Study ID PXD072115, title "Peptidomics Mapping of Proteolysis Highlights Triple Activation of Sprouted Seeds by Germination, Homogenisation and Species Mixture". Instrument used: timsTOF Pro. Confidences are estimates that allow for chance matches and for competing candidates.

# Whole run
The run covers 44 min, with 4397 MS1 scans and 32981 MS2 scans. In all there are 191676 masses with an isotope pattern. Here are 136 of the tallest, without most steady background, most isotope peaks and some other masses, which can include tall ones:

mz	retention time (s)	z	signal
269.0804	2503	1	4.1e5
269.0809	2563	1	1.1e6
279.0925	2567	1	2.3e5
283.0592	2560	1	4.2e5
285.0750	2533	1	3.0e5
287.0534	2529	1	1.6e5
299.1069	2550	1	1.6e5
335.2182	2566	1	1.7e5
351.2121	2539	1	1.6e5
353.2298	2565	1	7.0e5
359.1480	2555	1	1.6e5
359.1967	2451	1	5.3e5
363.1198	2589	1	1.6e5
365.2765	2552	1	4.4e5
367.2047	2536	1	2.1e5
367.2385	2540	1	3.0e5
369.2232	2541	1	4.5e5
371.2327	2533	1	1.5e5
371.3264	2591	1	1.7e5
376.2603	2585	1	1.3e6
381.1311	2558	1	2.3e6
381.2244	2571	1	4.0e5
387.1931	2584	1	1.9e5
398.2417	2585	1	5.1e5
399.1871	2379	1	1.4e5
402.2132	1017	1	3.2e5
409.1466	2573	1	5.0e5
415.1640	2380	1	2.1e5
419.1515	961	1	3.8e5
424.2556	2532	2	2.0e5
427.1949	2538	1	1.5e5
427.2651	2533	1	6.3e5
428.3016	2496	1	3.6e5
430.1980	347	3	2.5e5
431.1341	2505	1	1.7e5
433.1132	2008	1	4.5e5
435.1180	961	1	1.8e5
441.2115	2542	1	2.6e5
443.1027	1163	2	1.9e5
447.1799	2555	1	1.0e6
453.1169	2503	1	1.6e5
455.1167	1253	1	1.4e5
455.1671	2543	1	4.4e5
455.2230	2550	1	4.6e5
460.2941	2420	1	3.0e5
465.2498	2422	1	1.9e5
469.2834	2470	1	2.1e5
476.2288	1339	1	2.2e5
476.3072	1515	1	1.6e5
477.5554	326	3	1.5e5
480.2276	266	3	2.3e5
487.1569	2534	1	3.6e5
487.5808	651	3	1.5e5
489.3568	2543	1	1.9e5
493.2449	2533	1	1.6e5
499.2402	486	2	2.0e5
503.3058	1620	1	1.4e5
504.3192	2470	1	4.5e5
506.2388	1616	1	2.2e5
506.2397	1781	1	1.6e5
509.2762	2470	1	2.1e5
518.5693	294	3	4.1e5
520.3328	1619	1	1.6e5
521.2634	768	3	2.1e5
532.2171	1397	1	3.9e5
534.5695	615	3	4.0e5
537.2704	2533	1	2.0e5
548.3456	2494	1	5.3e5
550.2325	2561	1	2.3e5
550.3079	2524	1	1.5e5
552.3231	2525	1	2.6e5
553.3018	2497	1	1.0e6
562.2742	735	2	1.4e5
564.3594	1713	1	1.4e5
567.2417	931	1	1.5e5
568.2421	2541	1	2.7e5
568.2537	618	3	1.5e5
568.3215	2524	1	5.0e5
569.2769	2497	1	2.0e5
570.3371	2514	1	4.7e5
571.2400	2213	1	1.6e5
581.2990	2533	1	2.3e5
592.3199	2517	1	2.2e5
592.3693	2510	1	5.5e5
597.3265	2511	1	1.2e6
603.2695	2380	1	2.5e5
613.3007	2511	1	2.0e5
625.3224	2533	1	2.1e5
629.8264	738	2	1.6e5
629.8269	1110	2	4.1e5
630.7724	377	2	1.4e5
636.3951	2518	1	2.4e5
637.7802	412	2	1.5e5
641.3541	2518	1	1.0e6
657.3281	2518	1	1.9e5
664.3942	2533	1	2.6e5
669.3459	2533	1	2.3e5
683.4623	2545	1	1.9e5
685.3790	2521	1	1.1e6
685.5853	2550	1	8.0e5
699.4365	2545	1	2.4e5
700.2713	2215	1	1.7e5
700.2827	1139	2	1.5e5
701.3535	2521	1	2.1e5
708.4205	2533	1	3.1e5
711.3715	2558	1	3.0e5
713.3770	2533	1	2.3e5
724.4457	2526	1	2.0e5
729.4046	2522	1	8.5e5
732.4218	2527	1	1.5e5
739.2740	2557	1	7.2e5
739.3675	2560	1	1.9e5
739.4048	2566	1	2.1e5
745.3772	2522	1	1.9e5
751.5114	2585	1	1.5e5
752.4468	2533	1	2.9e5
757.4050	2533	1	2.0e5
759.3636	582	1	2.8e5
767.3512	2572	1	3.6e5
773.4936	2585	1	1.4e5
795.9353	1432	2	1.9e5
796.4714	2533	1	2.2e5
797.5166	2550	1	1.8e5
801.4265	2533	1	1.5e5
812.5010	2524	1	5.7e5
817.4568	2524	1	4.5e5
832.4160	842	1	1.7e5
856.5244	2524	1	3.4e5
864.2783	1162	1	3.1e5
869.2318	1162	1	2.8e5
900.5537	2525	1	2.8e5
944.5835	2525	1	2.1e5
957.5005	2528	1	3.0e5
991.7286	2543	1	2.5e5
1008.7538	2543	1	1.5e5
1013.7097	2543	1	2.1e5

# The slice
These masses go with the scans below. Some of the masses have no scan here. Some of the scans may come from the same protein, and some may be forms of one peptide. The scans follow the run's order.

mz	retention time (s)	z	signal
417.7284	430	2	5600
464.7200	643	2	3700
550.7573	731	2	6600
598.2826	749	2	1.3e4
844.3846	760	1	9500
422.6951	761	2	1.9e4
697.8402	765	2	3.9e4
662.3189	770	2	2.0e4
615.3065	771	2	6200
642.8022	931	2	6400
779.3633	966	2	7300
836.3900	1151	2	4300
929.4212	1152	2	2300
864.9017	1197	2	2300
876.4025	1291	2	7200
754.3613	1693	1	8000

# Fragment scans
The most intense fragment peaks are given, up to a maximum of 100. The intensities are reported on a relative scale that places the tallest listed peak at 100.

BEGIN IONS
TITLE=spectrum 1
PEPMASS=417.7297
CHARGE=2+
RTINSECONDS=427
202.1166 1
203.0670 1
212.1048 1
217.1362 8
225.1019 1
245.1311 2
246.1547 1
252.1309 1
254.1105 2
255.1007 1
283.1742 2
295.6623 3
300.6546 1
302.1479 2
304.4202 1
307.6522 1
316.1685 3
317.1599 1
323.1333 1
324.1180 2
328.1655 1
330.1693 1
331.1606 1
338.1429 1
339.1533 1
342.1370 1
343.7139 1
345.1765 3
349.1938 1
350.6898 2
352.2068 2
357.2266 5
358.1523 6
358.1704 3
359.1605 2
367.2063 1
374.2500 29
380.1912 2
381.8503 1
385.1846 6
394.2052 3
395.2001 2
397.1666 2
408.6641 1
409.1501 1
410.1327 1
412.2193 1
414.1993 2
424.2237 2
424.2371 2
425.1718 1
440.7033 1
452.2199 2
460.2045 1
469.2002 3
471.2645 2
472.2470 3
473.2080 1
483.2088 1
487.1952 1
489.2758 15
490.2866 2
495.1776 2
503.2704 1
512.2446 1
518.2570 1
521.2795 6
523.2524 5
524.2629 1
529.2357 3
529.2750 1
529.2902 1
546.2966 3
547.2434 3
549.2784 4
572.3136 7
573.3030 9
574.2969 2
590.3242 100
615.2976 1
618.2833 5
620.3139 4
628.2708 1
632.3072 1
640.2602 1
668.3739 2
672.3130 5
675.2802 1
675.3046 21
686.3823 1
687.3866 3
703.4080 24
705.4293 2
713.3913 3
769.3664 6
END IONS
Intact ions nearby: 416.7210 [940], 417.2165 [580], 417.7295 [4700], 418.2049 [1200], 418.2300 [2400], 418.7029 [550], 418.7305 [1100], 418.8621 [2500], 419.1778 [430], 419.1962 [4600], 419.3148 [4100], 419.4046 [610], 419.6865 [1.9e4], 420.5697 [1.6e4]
Interpreted peaks: 217.1362 [a2], 245.1311 [b2], 246.1547 [y2], 295.6623 [y5^2+], 328.1655 [b3-H2O], 345.1765 [internal TDK], 352.2068 [y6^2+], 357.2266 [y3-NH3], 374.2500 [y3], 471.2645 [y4-H2O], 472.2470 [y4-NH3], 489.2758 [y4], 572.3136 [y5-H2O], 573.3030 [y5-NH3], 590.3242 [y5], 686.3823 [y6-NH3], 703.4080 [y6]
Interpretation: MITDKAR
Certainty: secure
Not ruled out: -
From: Oleosin (LOC101488878, A0A1S2Y8R4)

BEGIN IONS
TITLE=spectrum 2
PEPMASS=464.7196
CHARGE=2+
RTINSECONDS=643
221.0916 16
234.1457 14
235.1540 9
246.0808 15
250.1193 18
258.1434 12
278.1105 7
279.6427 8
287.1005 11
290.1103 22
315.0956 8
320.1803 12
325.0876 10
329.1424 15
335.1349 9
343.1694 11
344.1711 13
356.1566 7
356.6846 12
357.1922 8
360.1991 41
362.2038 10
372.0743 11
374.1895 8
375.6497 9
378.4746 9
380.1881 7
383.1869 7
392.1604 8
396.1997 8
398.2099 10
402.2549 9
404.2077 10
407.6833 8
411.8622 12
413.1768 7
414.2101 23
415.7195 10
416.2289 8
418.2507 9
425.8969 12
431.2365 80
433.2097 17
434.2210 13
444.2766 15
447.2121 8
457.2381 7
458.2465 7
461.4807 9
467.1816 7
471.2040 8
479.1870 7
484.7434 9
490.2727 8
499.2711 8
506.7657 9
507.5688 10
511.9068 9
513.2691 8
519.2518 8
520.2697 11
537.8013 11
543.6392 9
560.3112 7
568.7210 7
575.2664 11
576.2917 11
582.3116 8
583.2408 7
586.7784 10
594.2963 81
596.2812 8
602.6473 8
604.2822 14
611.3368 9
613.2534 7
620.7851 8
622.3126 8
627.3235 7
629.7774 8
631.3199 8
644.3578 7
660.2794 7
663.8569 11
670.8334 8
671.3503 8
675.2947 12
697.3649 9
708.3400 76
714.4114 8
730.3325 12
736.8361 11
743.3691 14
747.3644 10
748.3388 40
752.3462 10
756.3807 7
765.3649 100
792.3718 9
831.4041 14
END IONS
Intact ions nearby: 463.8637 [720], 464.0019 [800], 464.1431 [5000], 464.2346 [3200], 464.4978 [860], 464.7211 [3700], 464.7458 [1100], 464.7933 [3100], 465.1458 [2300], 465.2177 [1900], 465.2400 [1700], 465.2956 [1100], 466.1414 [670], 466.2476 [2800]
Interpreted peaks: 221.0916 [b2], 335.1349 [b3], 343.1694 [y3-NH3], 360.1991 [y3], 383.1869 [y7^2+], 414.2101 [y4-NH3], 431.2365 [y4], 594.2963 [y5], 708.3400 [y6], 748.3388 [y7-NH3], 765.3649 [y7]
Interpretation: YGNYAQGR
Certainty: secure
Not ruled out: -
From: Oleosin (LOC101488878, A0A1S2Y8R4)

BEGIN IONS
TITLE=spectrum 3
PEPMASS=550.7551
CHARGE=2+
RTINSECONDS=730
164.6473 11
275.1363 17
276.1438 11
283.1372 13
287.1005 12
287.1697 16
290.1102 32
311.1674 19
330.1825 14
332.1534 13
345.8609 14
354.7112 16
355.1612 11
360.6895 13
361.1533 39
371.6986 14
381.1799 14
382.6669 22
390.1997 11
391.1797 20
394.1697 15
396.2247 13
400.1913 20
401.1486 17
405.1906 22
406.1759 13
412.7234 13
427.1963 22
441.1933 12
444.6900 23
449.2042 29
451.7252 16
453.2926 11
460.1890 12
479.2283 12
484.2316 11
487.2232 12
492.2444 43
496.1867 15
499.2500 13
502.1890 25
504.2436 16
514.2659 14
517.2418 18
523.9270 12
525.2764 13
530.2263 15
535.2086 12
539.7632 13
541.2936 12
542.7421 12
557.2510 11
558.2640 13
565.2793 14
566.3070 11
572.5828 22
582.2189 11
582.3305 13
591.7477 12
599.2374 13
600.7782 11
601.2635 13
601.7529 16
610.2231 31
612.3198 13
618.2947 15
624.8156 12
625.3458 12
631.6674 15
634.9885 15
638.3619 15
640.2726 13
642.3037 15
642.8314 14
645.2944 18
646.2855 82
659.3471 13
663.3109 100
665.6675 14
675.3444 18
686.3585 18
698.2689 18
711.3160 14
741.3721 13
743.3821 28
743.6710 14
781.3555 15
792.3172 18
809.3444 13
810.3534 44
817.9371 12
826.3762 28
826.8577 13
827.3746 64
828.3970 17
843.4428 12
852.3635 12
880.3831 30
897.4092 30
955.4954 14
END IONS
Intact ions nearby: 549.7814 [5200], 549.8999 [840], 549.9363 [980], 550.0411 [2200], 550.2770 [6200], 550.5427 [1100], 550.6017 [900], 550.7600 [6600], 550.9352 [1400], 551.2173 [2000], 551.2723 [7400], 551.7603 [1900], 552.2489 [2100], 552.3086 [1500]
Interpreted peaks: 275.1363 [y3], 311.1674 [b3-H2O], 332.1534 [b6^2+], 449.2042 [b8^2+], 492.2444 [b4], 535.2086 [y5-NH3], 645.2944 [b6-H2O], 646.2855 [b6-NH3], 663.3109 [b6], 809.3444 [b7-NH3], 826.3762 [b7], 880.3831 [b8-NH3], 897.4092 [b8]
Interpretation: AKEYGNYAQG
Certainty: uncertain
Not ruled out: -
From: Oleosin (LOC101488878, A0A1S2Y8R4), if the peptide is right

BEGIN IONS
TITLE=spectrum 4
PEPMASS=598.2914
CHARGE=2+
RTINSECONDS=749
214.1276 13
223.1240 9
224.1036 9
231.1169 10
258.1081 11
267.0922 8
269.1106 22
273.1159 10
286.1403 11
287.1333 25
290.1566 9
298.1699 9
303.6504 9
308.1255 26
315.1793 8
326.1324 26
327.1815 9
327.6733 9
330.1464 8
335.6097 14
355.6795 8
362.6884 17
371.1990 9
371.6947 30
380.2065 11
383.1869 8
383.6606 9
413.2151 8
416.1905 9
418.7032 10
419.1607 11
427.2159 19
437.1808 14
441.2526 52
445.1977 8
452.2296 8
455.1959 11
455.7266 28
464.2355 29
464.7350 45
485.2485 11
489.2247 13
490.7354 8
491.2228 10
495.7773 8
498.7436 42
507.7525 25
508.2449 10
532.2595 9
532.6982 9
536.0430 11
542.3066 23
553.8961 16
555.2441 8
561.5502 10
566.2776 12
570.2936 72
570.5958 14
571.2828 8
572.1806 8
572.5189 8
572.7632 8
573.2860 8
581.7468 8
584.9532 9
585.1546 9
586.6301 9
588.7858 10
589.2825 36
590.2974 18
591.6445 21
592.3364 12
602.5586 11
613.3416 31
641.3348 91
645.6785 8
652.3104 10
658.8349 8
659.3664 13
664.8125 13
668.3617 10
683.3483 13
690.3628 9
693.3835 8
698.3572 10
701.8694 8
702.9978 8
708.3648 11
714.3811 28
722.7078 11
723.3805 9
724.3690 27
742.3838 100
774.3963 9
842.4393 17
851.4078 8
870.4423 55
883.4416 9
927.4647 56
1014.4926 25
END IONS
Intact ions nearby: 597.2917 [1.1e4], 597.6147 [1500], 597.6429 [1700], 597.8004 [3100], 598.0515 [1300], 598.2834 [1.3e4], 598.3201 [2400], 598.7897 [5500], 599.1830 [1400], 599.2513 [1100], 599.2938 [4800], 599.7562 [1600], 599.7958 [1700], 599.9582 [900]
Interpreted peaks: 214.1276 [b2], 258.1081 [internal QE], 269.1106 [y2], 287.1333 [internal TQG], 308.1255 [y3-H2O], 326.1324 [y3], 362.6884 [b7-H2O^2+], 371.6947 [b7^2+], 427.2159 [b8-NH3^2+], 441.2526 [b4], 455.7266 [b9-NH3^2+], 464.2355 [b9^2+], 498.7436 [b10-H2O^2+], 507.7525 [b10^2+], 542.3066 [a5], 555.2441 [y5], 570.2936 [b5], 589.2825 [precursor-H2O^2+], 613.3416 [a6], 641.3348 [b6], 724.3690 [b7-H2O], 742.3838 [b7], 870.4423 [b8], 927.4647 [b9], 1014.4926 [b10]
Interpretation: GRVQEATQGSY
Certainty: secure
Not ruled out: -
From: Oleosin (LOC101488878, A0A1S2Y8R4)

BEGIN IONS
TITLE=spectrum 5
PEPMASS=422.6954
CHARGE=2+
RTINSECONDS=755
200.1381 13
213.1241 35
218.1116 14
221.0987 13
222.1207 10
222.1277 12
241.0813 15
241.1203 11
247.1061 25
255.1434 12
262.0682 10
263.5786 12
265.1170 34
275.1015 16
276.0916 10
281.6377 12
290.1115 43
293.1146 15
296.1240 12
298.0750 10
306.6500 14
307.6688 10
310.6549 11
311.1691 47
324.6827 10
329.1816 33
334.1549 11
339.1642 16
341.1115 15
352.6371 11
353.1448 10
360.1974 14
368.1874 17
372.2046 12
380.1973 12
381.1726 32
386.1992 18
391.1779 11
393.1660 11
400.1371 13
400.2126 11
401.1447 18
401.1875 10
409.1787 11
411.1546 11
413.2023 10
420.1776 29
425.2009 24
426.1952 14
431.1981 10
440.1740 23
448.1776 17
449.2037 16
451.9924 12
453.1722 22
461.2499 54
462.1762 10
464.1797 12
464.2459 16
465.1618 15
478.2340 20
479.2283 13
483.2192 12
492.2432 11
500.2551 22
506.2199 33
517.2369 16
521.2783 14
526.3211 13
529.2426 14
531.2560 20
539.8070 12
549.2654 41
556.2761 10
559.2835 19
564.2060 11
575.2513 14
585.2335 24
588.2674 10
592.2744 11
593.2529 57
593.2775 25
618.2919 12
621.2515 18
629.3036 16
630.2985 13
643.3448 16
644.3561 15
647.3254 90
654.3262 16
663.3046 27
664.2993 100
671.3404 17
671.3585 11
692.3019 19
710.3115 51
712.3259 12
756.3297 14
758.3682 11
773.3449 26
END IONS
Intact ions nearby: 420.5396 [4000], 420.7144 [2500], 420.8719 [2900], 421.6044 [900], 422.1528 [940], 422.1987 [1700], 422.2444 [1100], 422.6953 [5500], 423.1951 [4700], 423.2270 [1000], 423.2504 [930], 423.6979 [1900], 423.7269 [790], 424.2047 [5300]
Interpreted peaks: 200.1381 [b2], 296.1240 [y2], 311.1691 [b3-H2O], 329.1816 [b3], 353.1448 [y3], 464.2459 [a4], 492.2432 [b4], 531.2560 [b5-H2O], 549.2654 [b5], 663.3046 [b6], 773.3449 [y6]
Interpretation: AKEYGNY
Certainty: probable
Not ruled out: -
From: Oleosin (LOC101488878, A0A1S2Y8R4)

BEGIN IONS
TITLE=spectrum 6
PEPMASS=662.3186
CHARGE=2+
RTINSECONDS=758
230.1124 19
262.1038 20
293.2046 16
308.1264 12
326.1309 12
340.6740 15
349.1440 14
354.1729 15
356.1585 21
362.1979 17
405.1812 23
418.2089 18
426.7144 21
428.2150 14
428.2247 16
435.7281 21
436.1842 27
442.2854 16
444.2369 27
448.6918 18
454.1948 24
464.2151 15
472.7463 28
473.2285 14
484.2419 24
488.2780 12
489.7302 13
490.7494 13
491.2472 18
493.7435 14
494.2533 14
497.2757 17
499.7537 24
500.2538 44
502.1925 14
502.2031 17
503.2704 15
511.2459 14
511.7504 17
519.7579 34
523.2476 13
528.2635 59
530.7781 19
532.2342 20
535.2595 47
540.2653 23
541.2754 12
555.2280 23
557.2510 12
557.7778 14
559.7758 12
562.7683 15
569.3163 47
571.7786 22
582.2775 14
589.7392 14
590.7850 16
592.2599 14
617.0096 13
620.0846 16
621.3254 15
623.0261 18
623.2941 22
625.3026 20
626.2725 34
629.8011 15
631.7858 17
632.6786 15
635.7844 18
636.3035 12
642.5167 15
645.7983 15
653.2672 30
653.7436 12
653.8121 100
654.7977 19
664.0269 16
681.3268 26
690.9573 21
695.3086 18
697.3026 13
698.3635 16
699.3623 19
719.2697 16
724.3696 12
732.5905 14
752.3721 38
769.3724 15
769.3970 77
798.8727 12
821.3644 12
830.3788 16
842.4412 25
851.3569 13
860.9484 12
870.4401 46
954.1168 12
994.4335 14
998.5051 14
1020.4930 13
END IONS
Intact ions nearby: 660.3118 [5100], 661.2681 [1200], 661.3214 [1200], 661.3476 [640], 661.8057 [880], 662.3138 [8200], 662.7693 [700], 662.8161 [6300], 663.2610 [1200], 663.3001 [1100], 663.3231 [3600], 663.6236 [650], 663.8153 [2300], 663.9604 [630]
Compared with scan 4, this peptide measures about 128.05 Da heavier. Recurring here: that scan's y3. Shifted by that mass, divided by the ion's charge: scan 4's b4 to 569.3163 (b5 here), b5 to 698.3635 (b6 here), b6 to 769.3970 (b7 here), b7 to 870.4401 (b8 here), b7^2+ to 435.7281 (b8^2+ here).
Interpreted peaks: 308.1264 [y3-H2O], 326.1309 [y3], 340.6740 [b6-H2O^2+], 426.7144 [b8-H2O^2+], 428.2150 [internal VQEA], 435.7281 [b8^2+], 436.1842 [y4-H2O], 454.1948 [y4], 490.7494 [b9-H2O^2+], 491.2472 [b9-NH3^2+], 499.7537 [b9^2+], 519.7579 [b10-NH3^2+], 528.2635 [b10^2+], 562.7683 [b11-H2O^2+], 569.3163 [b5], 571.7786 [b11^2+], 626.2725 [y6], 653.8121 [precursor-NH3^2+], 681.3268 [b6-NH3], 698.3635 [b6], 752.3721 [b7-NH3], 769.3970 [b7], 870.4401 [b8], 998.5051 [b9]
Interpretation: QGRVQEATQGSY
Certainty: secure
Not ruled out: -
From: Oleosin (LOC101488878, A0A1S2Y8R4)

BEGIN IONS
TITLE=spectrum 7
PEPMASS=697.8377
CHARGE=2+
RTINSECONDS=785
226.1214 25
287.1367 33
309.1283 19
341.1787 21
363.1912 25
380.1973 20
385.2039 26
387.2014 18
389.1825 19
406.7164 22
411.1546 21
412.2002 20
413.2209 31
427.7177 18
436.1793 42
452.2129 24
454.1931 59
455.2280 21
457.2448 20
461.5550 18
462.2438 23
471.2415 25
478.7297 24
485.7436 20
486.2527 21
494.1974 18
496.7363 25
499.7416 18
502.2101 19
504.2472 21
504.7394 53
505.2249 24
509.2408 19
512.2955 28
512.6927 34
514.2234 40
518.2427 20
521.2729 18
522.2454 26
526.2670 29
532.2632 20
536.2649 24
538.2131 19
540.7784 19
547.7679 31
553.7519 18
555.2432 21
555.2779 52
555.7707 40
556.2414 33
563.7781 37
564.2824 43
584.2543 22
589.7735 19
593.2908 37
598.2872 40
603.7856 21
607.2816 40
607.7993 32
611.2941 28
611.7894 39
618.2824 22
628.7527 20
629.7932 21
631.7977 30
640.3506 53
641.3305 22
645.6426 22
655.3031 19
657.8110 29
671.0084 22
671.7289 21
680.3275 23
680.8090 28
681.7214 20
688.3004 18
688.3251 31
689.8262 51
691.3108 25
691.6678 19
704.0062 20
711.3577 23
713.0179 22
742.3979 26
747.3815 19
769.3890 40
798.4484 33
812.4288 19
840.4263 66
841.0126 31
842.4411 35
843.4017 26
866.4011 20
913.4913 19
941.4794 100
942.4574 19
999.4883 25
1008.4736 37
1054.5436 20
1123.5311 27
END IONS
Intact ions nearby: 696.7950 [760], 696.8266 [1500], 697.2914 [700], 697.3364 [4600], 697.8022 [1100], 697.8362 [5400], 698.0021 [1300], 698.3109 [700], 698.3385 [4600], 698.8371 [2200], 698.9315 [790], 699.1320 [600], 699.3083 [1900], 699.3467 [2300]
Relative to scan 6, this peptide measures about 71.04 Da heavier. Shared peaks include that scan's y4. Shifted by that mass, divided by the ion's charge: that scan's b5 to 640.3506 (b6 here), b6 to 769.3890 (b7 here), b7 to 840.4263 (b8 here), b8 to 941.4794 (b9 here), b8^2+ to 471.2415 (b9^2+ here).
Interpreted peaks: 287.1367 [internal TQG], 385.2039 [b7^2+], 412.2002 [b8-NH3^2+], 413.2209 [b4], 436.1793 [y4-H2O], 454.1931 [y4], 462.2438 [b9-H2O^2+], 471.2415 [b9^2+], 512.2955 [b5], 526.2670 [b10-H2O^2+], 538.2131 [y5-NH3], 555.2432 [y5], 555.2779 [b11-NH3^2+], 563.7781 [b11^2+], 564.2824 [b11^2+ M+1], 589.7735 [y11-NH3^2+], 598.2872 [y11^2+], 640.3506 [b6], 769.3890 [b7], 840.4263 [b8], 941.4794 [b9]
Interpretation: AQGRVQEATQGSY
Certainty: secure
Not ruled out: -
From: Oleosin (LOC101488878, A0A1S2Y8R4)

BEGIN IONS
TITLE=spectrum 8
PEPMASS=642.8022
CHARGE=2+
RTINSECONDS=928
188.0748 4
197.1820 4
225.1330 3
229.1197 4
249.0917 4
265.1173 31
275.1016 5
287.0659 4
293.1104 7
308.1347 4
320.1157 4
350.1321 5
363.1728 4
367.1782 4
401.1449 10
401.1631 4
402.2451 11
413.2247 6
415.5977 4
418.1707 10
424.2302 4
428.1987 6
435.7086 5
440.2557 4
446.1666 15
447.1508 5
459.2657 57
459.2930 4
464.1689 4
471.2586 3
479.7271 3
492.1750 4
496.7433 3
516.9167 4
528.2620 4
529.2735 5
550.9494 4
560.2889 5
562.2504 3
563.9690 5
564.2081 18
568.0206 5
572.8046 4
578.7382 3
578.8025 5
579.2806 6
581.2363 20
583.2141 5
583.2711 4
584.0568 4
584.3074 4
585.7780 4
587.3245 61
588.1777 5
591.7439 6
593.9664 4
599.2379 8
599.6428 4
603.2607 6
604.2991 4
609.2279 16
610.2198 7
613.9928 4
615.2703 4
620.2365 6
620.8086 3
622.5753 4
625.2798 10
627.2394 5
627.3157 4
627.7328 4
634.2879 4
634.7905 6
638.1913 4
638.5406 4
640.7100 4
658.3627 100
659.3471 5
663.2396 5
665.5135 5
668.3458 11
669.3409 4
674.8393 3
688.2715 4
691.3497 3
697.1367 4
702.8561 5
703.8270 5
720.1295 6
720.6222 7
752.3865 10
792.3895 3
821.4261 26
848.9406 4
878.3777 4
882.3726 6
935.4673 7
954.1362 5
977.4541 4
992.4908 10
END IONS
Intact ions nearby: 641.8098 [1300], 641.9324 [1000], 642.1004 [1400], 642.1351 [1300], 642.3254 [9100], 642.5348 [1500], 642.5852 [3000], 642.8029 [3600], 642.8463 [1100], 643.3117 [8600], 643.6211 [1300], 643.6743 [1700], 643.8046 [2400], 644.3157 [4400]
Interpreted peaks: 229.1197 [y2-NH3], 265.1173 [a2], 275.1016 [b2-H2O], 293.1104 [b2], 350.1321 [b3], 402.2451 [y3], 413.2247 [internal AQGR], 446.1666 [b4-H2O], 447.1508 [b4-NH3], 459.2657 [y4], 496.7433 [y9^2+], 587.3245 [y5], 609.2279 [b5-H2O], 610.2198 [b5-NH3], 627.2394 [b5], 634.2879 [precursor-NH3^2+], 634.7905 [precursor-NH3^2+ M+1], 658.3627 [y6], 821.4261 [y7], 935.4673 [y8], 992.4908 [y9]
Interpretation: EYGNYAQGRVQ
Certainty: secure
Not ruled out: -
From: Oleosin (LOC101488878, A0A1S2Y8R4)

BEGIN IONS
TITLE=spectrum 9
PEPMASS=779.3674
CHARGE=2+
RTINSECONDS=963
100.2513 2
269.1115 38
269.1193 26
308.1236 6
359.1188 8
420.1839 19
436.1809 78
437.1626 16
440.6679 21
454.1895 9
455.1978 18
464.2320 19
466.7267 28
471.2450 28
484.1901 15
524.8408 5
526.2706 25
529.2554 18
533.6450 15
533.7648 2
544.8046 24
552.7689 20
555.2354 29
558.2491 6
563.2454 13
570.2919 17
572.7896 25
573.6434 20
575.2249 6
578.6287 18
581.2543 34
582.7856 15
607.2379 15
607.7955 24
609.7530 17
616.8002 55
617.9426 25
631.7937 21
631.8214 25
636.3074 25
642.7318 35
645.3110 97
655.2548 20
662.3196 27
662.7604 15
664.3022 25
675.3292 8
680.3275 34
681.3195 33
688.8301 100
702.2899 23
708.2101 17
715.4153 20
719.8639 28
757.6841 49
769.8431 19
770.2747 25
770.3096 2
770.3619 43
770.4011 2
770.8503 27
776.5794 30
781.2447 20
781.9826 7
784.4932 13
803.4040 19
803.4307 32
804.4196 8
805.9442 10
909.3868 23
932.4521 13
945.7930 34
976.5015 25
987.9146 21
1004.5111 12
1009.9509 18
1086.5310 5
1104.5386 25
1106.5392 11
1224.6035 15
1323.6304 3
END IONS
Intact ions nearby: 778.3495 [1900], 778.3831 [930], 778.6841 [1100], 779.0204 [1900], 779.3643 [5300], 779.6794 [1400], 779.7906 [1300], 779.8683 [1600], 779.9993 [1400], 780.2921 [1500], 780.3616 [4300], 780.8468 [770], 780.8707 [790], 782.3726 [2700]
Relative to scan 7, this peptide measures about 163.06 Da heavier. Shared peaks include that scan's y4 and y5. Shifted by that mass, divided by the ion's charge: that scan's b6 to 803.4040 (b7 here), b7 to 932.4521 (b8 here), b7^2+ to 466.7267 (b8^2+ here), b9 to 1104.5386 (b10 here), b9^2+ to 552.7689 (b10^2+ here).
Interpreted peaks: 269.1115 [y2], 308.1236 [y3-H2O], 420.1839 [b4], 436.1809 [y4-H2O], 437.1626 [y4-NH3], 454.1895 [y4], 466.7267 [b8^2+], 552.7689 [b10^2+], 555.2354 [y5], 607.7955 [b11-H2O^2+], 616.8002 [b11^2+], 636.3074 [b12-H2O^2+], 645.3110 [b12^2+], 662.3196 [y12^2+], 688.8301 [b13^2+], 770.3619 [precursor-H2O^2+], 770.8503 [precursor-NH3^2+], 803.4040 [b7], 932.4521 [b8], 1086.5310 [b10-H2O], 1104.5386 [b10], 1323.6304 [y12]
Interpretation: YAQGRVQEATQGSY
Certainty: secure
Not ruled out: -
From: Oleosin (LOC101488878, A0A1S2Y8R4)

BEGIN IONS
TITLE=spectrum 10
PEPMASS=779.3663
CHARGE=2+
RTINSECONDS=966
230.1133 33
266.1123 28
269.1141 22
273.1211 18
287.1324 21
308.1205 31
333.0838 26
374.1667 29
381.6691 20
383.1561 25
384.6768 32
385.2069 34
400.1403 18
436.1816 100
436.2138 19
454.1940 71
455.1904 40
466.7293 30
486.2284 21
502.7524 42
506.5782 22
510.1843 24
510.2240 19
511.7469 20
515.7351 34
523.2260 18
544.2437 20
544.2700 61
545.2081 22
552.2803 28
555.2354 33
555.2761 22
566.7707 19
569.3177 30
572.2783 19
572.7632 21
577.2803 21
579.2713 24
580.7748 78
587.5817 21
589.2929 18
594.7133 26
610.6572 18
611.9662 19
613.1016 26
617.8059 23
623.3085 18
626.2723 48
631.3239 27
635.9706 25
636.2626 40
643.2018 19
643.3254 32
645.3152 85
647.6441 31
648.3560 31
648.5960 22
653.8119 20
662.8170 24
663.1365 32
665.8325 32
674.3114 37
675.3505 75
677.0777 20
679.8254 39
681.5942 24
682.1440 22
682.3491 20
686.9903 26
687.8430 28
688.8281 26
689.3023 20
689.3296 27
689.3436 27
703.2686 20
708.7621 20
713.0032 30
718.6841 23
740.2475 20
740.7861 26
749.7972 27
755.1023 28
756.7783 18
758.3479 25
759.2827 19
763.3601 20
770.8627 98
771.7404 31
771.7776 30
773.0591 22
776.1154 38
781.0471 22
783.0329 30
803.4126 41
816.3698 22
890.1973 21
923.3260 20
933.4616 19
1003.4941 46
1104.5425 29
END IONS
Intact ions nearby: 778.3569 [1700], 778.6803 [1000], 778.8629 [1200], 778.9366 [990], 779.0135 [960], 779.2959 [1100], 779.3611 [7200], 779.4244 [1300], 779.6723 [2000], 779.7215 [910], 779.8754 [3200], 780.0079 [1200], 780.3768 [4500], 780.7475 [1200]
The same precursor as scan 9 and at about the same time. Shared peaks include scan 9's b7, b8^2+, b10, b12^2+, b13^2+, y2, y4 and y5.
Interpreted peaks: 269.1141 [y2], 287.1324 [internal TQG], 308.1205 [y3-H2O], 374.1667 [internal TQGS], 436.1816 [y4-H2O], 454.1940 [y4], 466.7293 [b8^2+], 544.2700 [b10-NH3^2+], 555.2354 [y5], 589.2929 [y11-H2O^2+], 626.2723 [y6], 645.3152 [b12^2+], 653.8119 [y12-NH3^2+], 675.3505 [b6], 679.8254 [b13-H2O^2+], 688.8281 [b13^2+], 689.3296 [y13-NH3^2+], 770.8627 [precursor-NH3^2+], 803.4126 [b7], 1003.4941 [b9], 1104.5425 [b10]
Interpretation: YAQGRVQEATQGSY
Certainty: secure
Not ruled out: -
From: Oleosin (LOC101488878, A0A1S2Y8R4)

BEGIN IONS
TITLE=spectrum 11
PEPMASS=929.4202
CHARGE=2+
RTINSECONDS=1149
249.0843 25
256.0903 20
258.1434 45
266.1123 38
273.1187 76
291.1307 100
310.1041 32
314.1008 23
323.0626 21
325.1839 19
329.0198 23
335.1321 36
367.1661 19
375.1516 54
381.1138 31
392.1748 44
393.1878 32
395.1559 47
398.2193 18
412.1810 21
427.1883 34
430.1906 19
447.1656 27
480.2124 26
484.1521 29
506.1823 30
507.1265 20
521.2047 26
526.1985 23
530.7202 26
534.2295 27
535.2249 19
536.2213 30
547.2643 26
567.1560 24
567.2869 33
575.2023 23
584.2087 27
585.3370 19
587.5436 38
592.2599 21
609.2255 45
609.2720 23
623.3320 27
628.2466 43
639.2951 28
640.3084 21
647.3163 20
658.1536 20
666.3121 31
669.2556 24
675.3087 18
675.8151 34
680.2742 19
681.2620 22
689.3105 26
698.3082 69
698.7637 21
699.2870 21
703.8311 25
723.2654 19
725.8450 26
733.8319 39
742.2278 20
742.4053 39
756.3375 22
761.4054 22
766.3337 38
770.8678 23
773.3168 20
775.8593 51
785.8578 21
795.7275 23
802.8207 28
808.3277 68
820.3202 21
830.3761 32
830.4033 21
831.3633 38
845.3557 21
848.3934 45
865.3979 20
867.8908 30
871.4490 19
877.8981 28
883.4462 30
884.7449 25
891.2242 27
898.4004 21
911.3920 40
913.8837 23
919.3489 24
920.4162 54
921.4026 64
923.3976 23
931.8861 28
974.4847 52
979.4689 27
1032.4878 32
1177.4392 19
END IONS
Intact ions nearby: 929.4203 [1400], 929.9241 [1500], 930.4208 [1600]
Interpreted peaks: 273.1187 [y3-H2O], 291.1307 [y3], 335.1321 [internal YGN], 375.1516 [y4-NH3], 392.1748 [y4], 430.1906 [internal QEAT], 592.2599 [y6], 609.2255 [b5-H2O], 680.2742 [b6-H2O], 681.2620 [b6-NH3], 689.3105 [b12-H2O^2+], 698.3082 [b12^2+], 733.8319 [b13^2+], 775.8593 [b14-NH3^2+], 808.3277 [b7-H2O], 848.3934 [b15^2+], 867.8908 [b16-H2O^2+], 920.4162 [precursor-H2O^2+], 1032.4878 [y10]
Interpretation: EYGNYAQGRVQEATQGS
Certainty: uncertain
Not ruled out: -
From: Oleosin (LOC101488878, A0A1S2Y8R4), if the peptide is right

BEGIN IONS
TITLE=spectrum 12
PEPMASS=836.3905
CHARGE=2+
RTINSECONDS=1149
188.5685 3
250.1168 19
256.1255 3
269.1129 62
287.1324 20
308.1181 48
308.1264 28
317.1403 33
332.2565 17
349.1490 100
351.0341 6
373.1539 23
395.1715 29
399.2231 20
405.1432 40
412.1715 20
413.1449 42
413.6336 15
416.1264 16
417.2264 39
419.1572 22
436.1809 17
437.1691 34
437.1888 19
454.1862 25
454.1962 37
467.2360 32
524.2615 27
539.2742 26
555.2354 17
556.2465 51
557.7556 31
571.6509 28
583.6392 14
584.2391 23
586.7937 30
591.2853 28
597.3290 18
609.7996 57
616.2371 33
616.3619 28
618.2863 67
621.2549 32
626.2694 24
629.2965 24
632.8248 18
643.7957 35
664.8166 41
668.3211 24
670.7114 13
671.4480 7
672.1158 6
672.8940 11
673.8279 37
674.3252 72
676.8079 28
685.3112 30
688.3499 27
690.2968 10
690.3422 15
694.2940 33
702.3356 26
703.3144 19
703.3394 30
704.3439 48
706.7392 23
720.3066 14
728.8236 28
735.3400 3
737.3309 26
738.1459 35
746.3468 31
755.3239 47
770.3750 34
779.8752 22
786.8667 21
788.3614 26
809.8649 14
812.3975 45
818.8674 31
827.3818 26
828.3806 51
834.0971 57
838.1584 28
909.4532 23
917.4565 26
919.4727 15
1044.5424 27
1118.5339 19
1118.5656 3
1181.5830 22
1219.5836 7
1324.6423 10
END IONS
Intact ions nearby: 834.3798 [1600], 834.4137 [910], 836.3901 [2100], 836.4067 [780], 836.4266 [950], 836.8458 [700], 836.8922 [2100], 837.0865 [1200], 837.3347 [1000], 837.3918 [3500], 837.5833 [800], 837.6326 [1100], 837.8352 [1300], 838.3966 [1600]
Relative to scan 9, this peptide measures about 114.05 Da heavier. Recurring here: that scan's y2, y4 and y5. Moved by the same mass, divided by the ion's charge: scan 9's b7 to 917.4565 (b8 here), b10^2+ to 609.7996 (b11^2+ here), b11^2+ to 673.8279 (b12^2+ here), b12^2+ to 702.3356 (b13^2+ here).
Interpreted peaks: 250.1168 [a2], 269.1129 [y2], 287.1324 [internal TQG], 308.1264 [y3-H2O], 349.1490 [b3], 436.1809 [y4-H2O], 437.1691 [y4-NH3], 454.1962 [y4], 555.2354 [y5], 609.7996 [b11^2+], 626.2694 [y6], 664.8166 [b12-H2O^2+], 673.8279 [b12^2+], 690.3422 [b6], 702.3356 [b13^2+], 737.3309 [b14-NH3^2+], 755.3239 [y7], 770.3750 [y14-H2O^2+], 827.3818 [precursor-H2O^2+], 917.4565 [b8]
Interpretation: NYAQGRVQEATQGSY
Certainty: secure
Not ruled out: -
From: Oleosin (LOC101488878, A0A1S2Y8R4)

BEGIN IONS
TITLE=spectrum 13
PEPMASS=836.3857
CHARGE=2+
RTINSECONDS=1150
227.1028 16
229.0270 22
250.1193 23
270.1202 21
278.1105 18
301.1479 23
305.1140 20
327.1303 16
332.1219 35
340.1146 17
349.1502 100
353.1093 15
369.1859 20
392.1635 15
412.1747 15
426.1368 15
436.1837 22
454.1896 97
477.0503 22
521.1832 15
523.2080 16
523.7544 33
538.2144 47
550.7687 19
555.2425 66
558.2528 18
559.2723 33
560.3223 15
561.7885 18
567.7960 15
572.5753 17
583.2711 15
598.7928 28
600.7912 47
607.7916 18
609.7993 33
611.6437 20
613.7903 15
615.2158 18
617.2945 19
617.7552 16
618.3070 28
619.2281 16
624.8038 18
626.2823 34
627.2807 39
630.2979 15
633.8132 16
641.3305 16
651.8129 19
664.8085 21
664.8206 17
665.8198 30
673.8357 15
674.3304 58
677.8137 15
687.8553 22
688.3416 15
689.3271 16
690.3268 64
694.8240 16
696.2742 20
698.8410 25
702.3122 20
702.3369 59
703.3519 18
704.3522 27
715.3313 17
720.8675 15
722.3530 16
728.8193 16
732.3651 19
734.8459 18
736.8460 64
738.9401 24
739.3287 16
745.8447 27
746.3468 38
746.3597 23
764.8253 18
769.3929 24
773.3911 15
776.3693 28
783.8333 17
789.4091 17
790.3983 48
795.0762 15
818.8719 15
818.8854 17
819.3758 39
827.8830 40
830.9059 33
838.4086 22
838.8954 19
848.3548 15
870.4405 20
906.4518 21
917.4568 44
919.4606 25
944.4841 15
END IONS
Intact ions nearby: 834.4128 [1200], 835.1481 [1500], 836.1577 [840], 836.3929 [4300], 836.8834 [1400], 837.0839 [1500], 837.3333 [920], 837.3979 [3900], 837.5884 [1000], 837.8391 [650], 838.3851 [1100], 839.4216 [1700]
The same precursor as scan 12 and at about the same time. Shared peaks include that scan's b6, b8, b11^2+, b12^2+, b13^2+, y4, y5 and y6.
Interpreted peaks: 250.1193 [a2], 278.1105 [b2], 301.1479 [internal ATQ], 332.1219 [b3-NH3], 349.1502 [b3], 436.1837 [y4-H2O], 454.1896 [y4], 523.7544 [b9^2+], 538.2144 [y5-NH3], 550.7687 [b10-NH3^2+], 555.2425 [y5], 559.2723 [b10^2+], 600.7912 [b11-H2O^2+], 609.7993 [b11^2+], 626.2823 [y6], 664.8206 [b12-H2O^2+], 673.8357 [b12^2+], 689.3271 [y13-NH3^2+], 690.3268 [b6], 702.3369 [b13^2+], 736.8460 [b14-H2O^2+], 745.8447 [b14^2+], 746.3468 [b14^2+ M+1], 789.4091 [b7], 827.8830 [precursor-NH3^2+], 917.4568 [b8]
Interpretation: NYAQGRVQEATQGSY
Certainty: secure
Not ruled out: -
From: Oleosin (LOC101488878, A0A1S2Y8R4)

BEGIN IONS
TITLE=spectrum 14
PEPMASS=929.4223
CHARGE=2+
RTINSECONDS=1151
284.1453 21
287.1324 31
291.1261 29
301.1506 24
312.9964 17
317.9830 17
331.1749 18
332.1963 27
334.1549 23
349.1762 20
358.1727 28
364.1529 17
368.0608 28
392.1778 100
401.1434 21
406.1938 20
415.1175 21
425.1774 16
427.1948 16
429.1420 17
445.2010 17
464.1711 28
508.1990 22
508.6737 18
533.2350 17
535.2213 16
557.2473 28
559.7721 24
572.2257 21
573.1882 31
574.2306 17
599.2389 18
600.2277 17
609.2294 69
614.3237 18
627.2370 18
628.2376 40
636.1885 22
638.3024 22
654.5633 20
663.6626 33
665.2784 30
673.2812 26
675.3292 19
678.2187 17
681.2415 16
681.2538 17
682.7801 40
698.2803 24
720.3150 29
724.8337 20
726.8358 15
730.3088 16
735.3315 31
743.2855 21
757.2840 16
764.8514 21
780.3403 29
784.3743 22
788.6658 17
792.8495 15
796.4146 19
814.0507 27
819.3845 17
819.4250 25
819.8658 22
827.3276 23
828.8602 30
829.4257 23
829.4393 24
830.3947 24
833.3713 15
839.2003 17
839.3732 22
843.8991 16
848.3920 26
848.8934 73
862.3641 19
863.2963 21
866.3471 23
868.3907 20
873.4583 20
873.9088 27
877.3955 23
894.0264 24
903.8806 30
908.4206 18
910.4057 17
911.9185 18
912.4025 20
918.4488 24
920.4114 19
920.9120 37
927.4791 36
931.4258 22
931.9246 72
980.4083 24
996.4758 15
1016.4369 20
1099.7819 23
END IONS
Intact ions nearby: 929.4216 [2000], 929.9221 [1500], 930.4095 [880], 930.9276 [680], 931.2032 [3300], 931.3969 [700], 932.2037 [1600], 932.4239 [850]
Interpreted peaks: 287.1324 [internal TQG], 291.1261 [y3], 301.1506 [internal ATQ], 358.1727 [internal ATQG], 392.1778 [y4], 445.2010 [y5-H2O], 464.1711 [b4], 609.2294 [b5-H2O], 627.2370 [b5], 681.2538 [b6-NH3], 698.2803 [b6], 720.3150 [y7], 724.8337 [b13-H2O^2+], 784.3743 [b14^2+], 819.3845 [y8], 839.3732 [b15-H2O^2+], 848.3920 [b15^2+], 866.3471 [b8-NH3], 868.3907 [b16-NH3^2+], 920.4114 [precursor-H2O^2+], 920.9120 [precursor-NH3^2+]
Interpretation: EYGNYAQGRVQEATQGS
Certainty: probable
Not ruled out: -
From: Oleosin (LOC101488878, A0A1S2Y8R4)

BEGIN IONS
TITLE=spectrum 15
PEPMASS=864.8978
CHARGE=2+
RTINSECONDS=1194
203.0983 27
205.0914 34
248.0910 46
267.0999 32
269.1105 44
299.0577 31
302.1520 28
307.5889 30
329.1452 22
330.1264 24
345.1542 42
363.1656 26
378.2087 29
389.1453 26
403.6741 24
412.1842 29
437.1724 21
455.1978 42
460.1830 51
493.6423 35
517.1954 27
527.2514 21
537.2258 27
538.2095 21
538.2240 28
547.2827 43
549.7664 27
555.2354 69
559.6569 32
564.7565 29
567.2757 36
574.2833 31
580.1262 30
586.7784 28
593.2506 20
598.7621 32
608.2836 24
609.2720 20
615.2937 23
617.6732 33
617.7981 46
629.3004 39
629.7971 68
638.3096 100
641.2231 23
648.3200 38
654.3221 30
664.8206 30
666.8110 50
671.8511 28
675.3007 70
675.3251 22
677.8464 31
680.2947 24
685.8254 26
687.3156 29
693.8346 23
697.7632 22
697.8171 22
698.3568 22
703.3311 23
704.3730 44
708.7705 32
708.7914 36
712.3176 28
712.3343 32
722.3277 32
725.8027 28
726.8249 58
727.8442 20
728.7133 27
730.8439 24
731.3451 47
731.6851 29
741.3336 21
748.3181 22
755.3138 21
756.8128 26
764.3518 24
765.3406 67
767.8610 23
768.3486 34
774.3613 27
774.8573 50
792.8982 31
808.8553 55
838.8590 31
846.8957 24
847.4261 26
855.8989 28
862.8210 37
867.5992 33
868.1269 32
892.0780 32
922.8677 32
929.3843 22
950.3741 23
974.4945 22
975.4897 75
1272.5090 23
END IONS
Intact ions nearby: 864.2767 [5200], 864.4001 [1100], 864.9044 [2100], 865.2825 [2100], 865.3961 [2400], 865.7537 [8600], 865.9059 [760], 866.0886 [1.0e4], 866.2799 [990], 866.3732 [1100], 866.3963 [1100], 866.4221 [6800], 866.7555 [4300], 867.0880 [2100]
Interpreted peaks: no assignments
Interpretation: not identified

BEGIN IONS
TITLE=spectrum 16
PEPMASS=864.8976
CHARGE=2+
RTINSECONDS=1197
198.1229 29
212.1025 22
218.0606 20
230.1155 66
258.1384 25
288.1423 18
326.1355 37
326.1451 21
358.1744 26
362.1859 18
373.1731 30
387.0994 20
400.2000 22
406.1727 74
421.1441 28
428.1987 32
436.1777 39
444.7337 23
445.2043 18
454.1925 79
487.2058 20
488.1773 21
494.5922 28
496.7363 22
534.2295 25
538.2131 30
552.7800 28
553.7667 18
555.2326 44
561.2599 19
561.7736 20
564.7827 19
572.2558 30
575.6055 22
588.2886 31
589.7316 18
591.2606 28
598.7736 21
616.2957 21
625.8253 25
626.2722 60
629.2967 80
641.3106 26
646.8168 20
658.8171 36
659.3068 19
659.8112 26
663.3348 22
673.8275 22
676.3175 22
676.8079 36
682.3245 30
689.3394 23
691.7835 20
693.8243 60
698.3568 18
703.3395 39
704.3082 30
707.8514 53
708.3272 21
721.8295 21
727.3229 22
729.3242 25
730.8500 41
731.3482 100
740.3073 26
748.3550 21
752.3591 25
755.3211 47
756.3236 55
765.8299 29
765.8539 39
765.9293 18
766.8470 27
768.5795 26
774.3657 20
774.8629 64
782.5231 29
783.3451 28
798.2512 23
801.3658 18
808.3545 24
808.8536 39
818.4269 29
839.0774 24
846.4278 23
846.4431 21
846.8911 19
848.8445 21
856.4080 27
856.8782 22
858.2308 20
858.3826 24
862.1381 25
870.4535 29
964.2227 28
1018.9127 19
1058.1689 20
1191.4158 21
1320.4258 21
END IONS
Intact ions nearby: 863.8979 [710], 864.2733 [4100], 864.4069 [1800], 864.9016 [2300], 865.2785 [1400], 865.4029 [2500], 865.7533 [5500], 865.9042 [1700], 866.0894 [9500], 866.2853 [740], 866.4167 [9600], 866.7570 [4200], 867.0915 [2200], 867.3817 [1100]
Compared with scan 12, this peptide measures about 57.01 Da heavier. The peaks in common include scan 12's y4, y5, y6 and y7. Moved by the same mass, divided by the ion's charge: that scan's b3 to 406.1727 (b4 here), b13^2+ to 730.8500 (b14^2+ here), y2 to 326.1355 (y3 here).
Interpreted peaks: 326.1355 [y3], 358.1744 [internal ATQG], 406.1727 [b4], 436.1777 [y4-H2O], 454.1925 [y4], 534.2295 [b5], 538.2131 [y5-NH3], 555.2326 [y5], 561.2599 [y10-NH3^2+], 591.2606 [b6], 626.2722 [y6], 629.2967 [b12-H2O^2+], 693.8243 [b13-NH3^2+], 721.8295 [b14-H2O^2+], 730.8500 [b14^2+], 755.3211 [y7], 765.8539 [b15-NH3^2+], 774.3657 [b15^2+], 818.4269 [a8], 846.4278 [b8]
Interpretation: GNYAQGRVQEATQGSY
Certainty: secure
Not ruled out: -
From: Oleosin (LOC101488878, A0A1S2Y8R4)

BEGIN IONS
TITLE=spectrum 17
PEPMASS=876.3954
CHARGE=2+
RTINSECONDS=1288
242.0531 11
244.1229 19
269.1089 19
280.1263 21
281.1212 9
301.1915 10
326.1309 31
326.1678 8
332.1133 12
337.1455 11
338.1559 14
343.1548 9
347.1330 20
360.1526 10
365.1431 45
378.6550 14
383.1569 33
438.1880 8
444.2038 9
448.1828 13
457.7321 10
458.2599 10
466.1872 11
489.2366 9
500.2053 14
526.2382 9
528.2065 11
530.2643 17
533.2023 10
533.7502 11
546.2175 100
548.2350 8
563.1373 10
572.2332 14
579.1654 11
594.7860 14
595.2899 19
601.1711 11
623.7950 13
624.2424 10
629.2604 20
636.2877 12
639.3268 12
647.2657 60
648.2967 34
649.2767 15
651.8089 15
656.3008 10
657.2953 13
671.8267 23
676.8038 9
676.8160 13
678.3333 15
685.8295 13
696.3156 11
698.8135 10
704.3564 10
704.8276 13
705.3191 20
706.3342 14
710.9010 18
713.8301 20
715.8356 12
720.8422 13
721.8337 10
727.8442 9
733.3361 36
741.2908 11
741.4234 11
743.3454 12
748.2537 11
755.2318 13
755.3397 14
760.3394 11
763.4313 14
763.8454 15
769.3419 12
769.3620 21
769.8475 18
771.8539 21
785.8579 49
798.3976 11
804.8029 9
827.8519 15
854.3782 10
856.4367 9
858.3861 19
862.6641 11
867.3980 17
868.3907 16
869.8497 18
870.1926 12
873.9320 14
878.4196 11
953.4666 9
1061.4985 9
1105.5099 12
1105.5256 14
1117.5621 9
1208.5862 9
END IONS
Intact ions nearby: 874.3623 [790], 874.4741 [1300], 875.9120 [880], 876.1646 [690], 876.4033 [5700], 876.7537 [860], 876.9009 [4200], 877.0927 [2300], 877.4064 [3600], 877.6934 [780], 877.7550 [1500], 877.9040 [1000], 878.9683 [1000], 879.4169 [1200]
Interpreted peaks: 269.1089 [y2], 326.1309 [y3], 343.1548 [b3], 365.1431 [y4-H2O], 383.1569 [y4], 528.2065 [y5-H2O], 546.2175 [y5], 594.7860 [b11-H2O^2+], 595.2899 [b11-H2O^2+ M+1], 629.2604 [y6-H2O], 647.2657 [y6], 676.8038 [b12-NH3^2+], 696.3156 [y13-H2O^2+], 704.8276 [b13-H2O^2+], 705.3191 [y13^2+], 713.8301 [b13^2+], 733.3361 [b14-H2O^2+], 760.3394 [y14-H2O^2+], 769.3419 [y14^2+], 769.8475 [y14^2+ M+1], 785.8579 [b15^2+], 798.3976 [b7], 867.3980 [precursor-H2O^2+], 1105.5256 [b10]
Interpretation: VDQPRTTGSYTYGGSY
Certainty: secure
Not ruled out: -
From: Oleosin (LOC101488878, A0A1S2Y8R4)

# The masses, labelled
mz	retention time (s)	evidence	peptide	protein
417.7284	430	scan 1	MITDKAR	Oleosin (A0A1S2Y8R4)
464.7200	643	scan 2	YGNYAQGR	Oleosin (A0A1S2Y8R4)
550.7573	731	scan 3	AKEYGNYAQG (only a guess)	Oleosin (A0A1S2Y8R4), if the peptide is right
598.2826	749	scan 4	GRVQEATQGSY	Oleosin (A0A1S2Y8R4)
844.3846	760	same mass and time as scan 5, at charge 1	AKEYGNY	Oleosin (A0A1S2Y8R4)
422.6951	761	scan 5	AKEYGNY	Oleosin (A0A1S2Y8R4)
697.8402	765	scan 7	AQGRVQEATQGSY	Oleosin (A0A1S2Y8R4)
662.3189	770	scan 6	QGRVQEATQGSY	Oleosin (A0A1S2Y8R4)
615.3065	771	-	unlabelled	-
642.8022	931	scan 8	EYGNYAQGRVQ	Oleosin (A0A1S2Y8R4)
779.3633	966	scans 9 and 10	YAQGRVQEATQGSY	Oleosin (A0A1S2Y8R4)
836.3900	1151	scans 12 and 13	NYAQGRVQEATQGSY	Oleosin (A0A1S2Y8R4)
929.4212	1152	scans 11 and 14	EYGNYAQGRVQEATQGS	Oleosin (A0A1S2Y8R4)
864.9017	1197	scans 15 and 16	GNYAQGRVQEATQGSY	Oleosin (A0A1S2Y8R4)
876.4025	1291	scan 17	VDQPRTTGSYTYGGSY	Oleosin (A0A1S2Y8R4)
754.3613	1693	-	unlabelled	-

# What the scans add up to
- Scans 1, 2, 4, 5, 6, 7, 8, 9, 10, 12, 13, 14, 16 and 17: 12 peptides of Oleosin (LOC101488878, A0A1S2Y8R4). These scans cover residues 2-17, 122-128 and 134-153 of its 153 residues. Scans 3 and 11 may belong here too.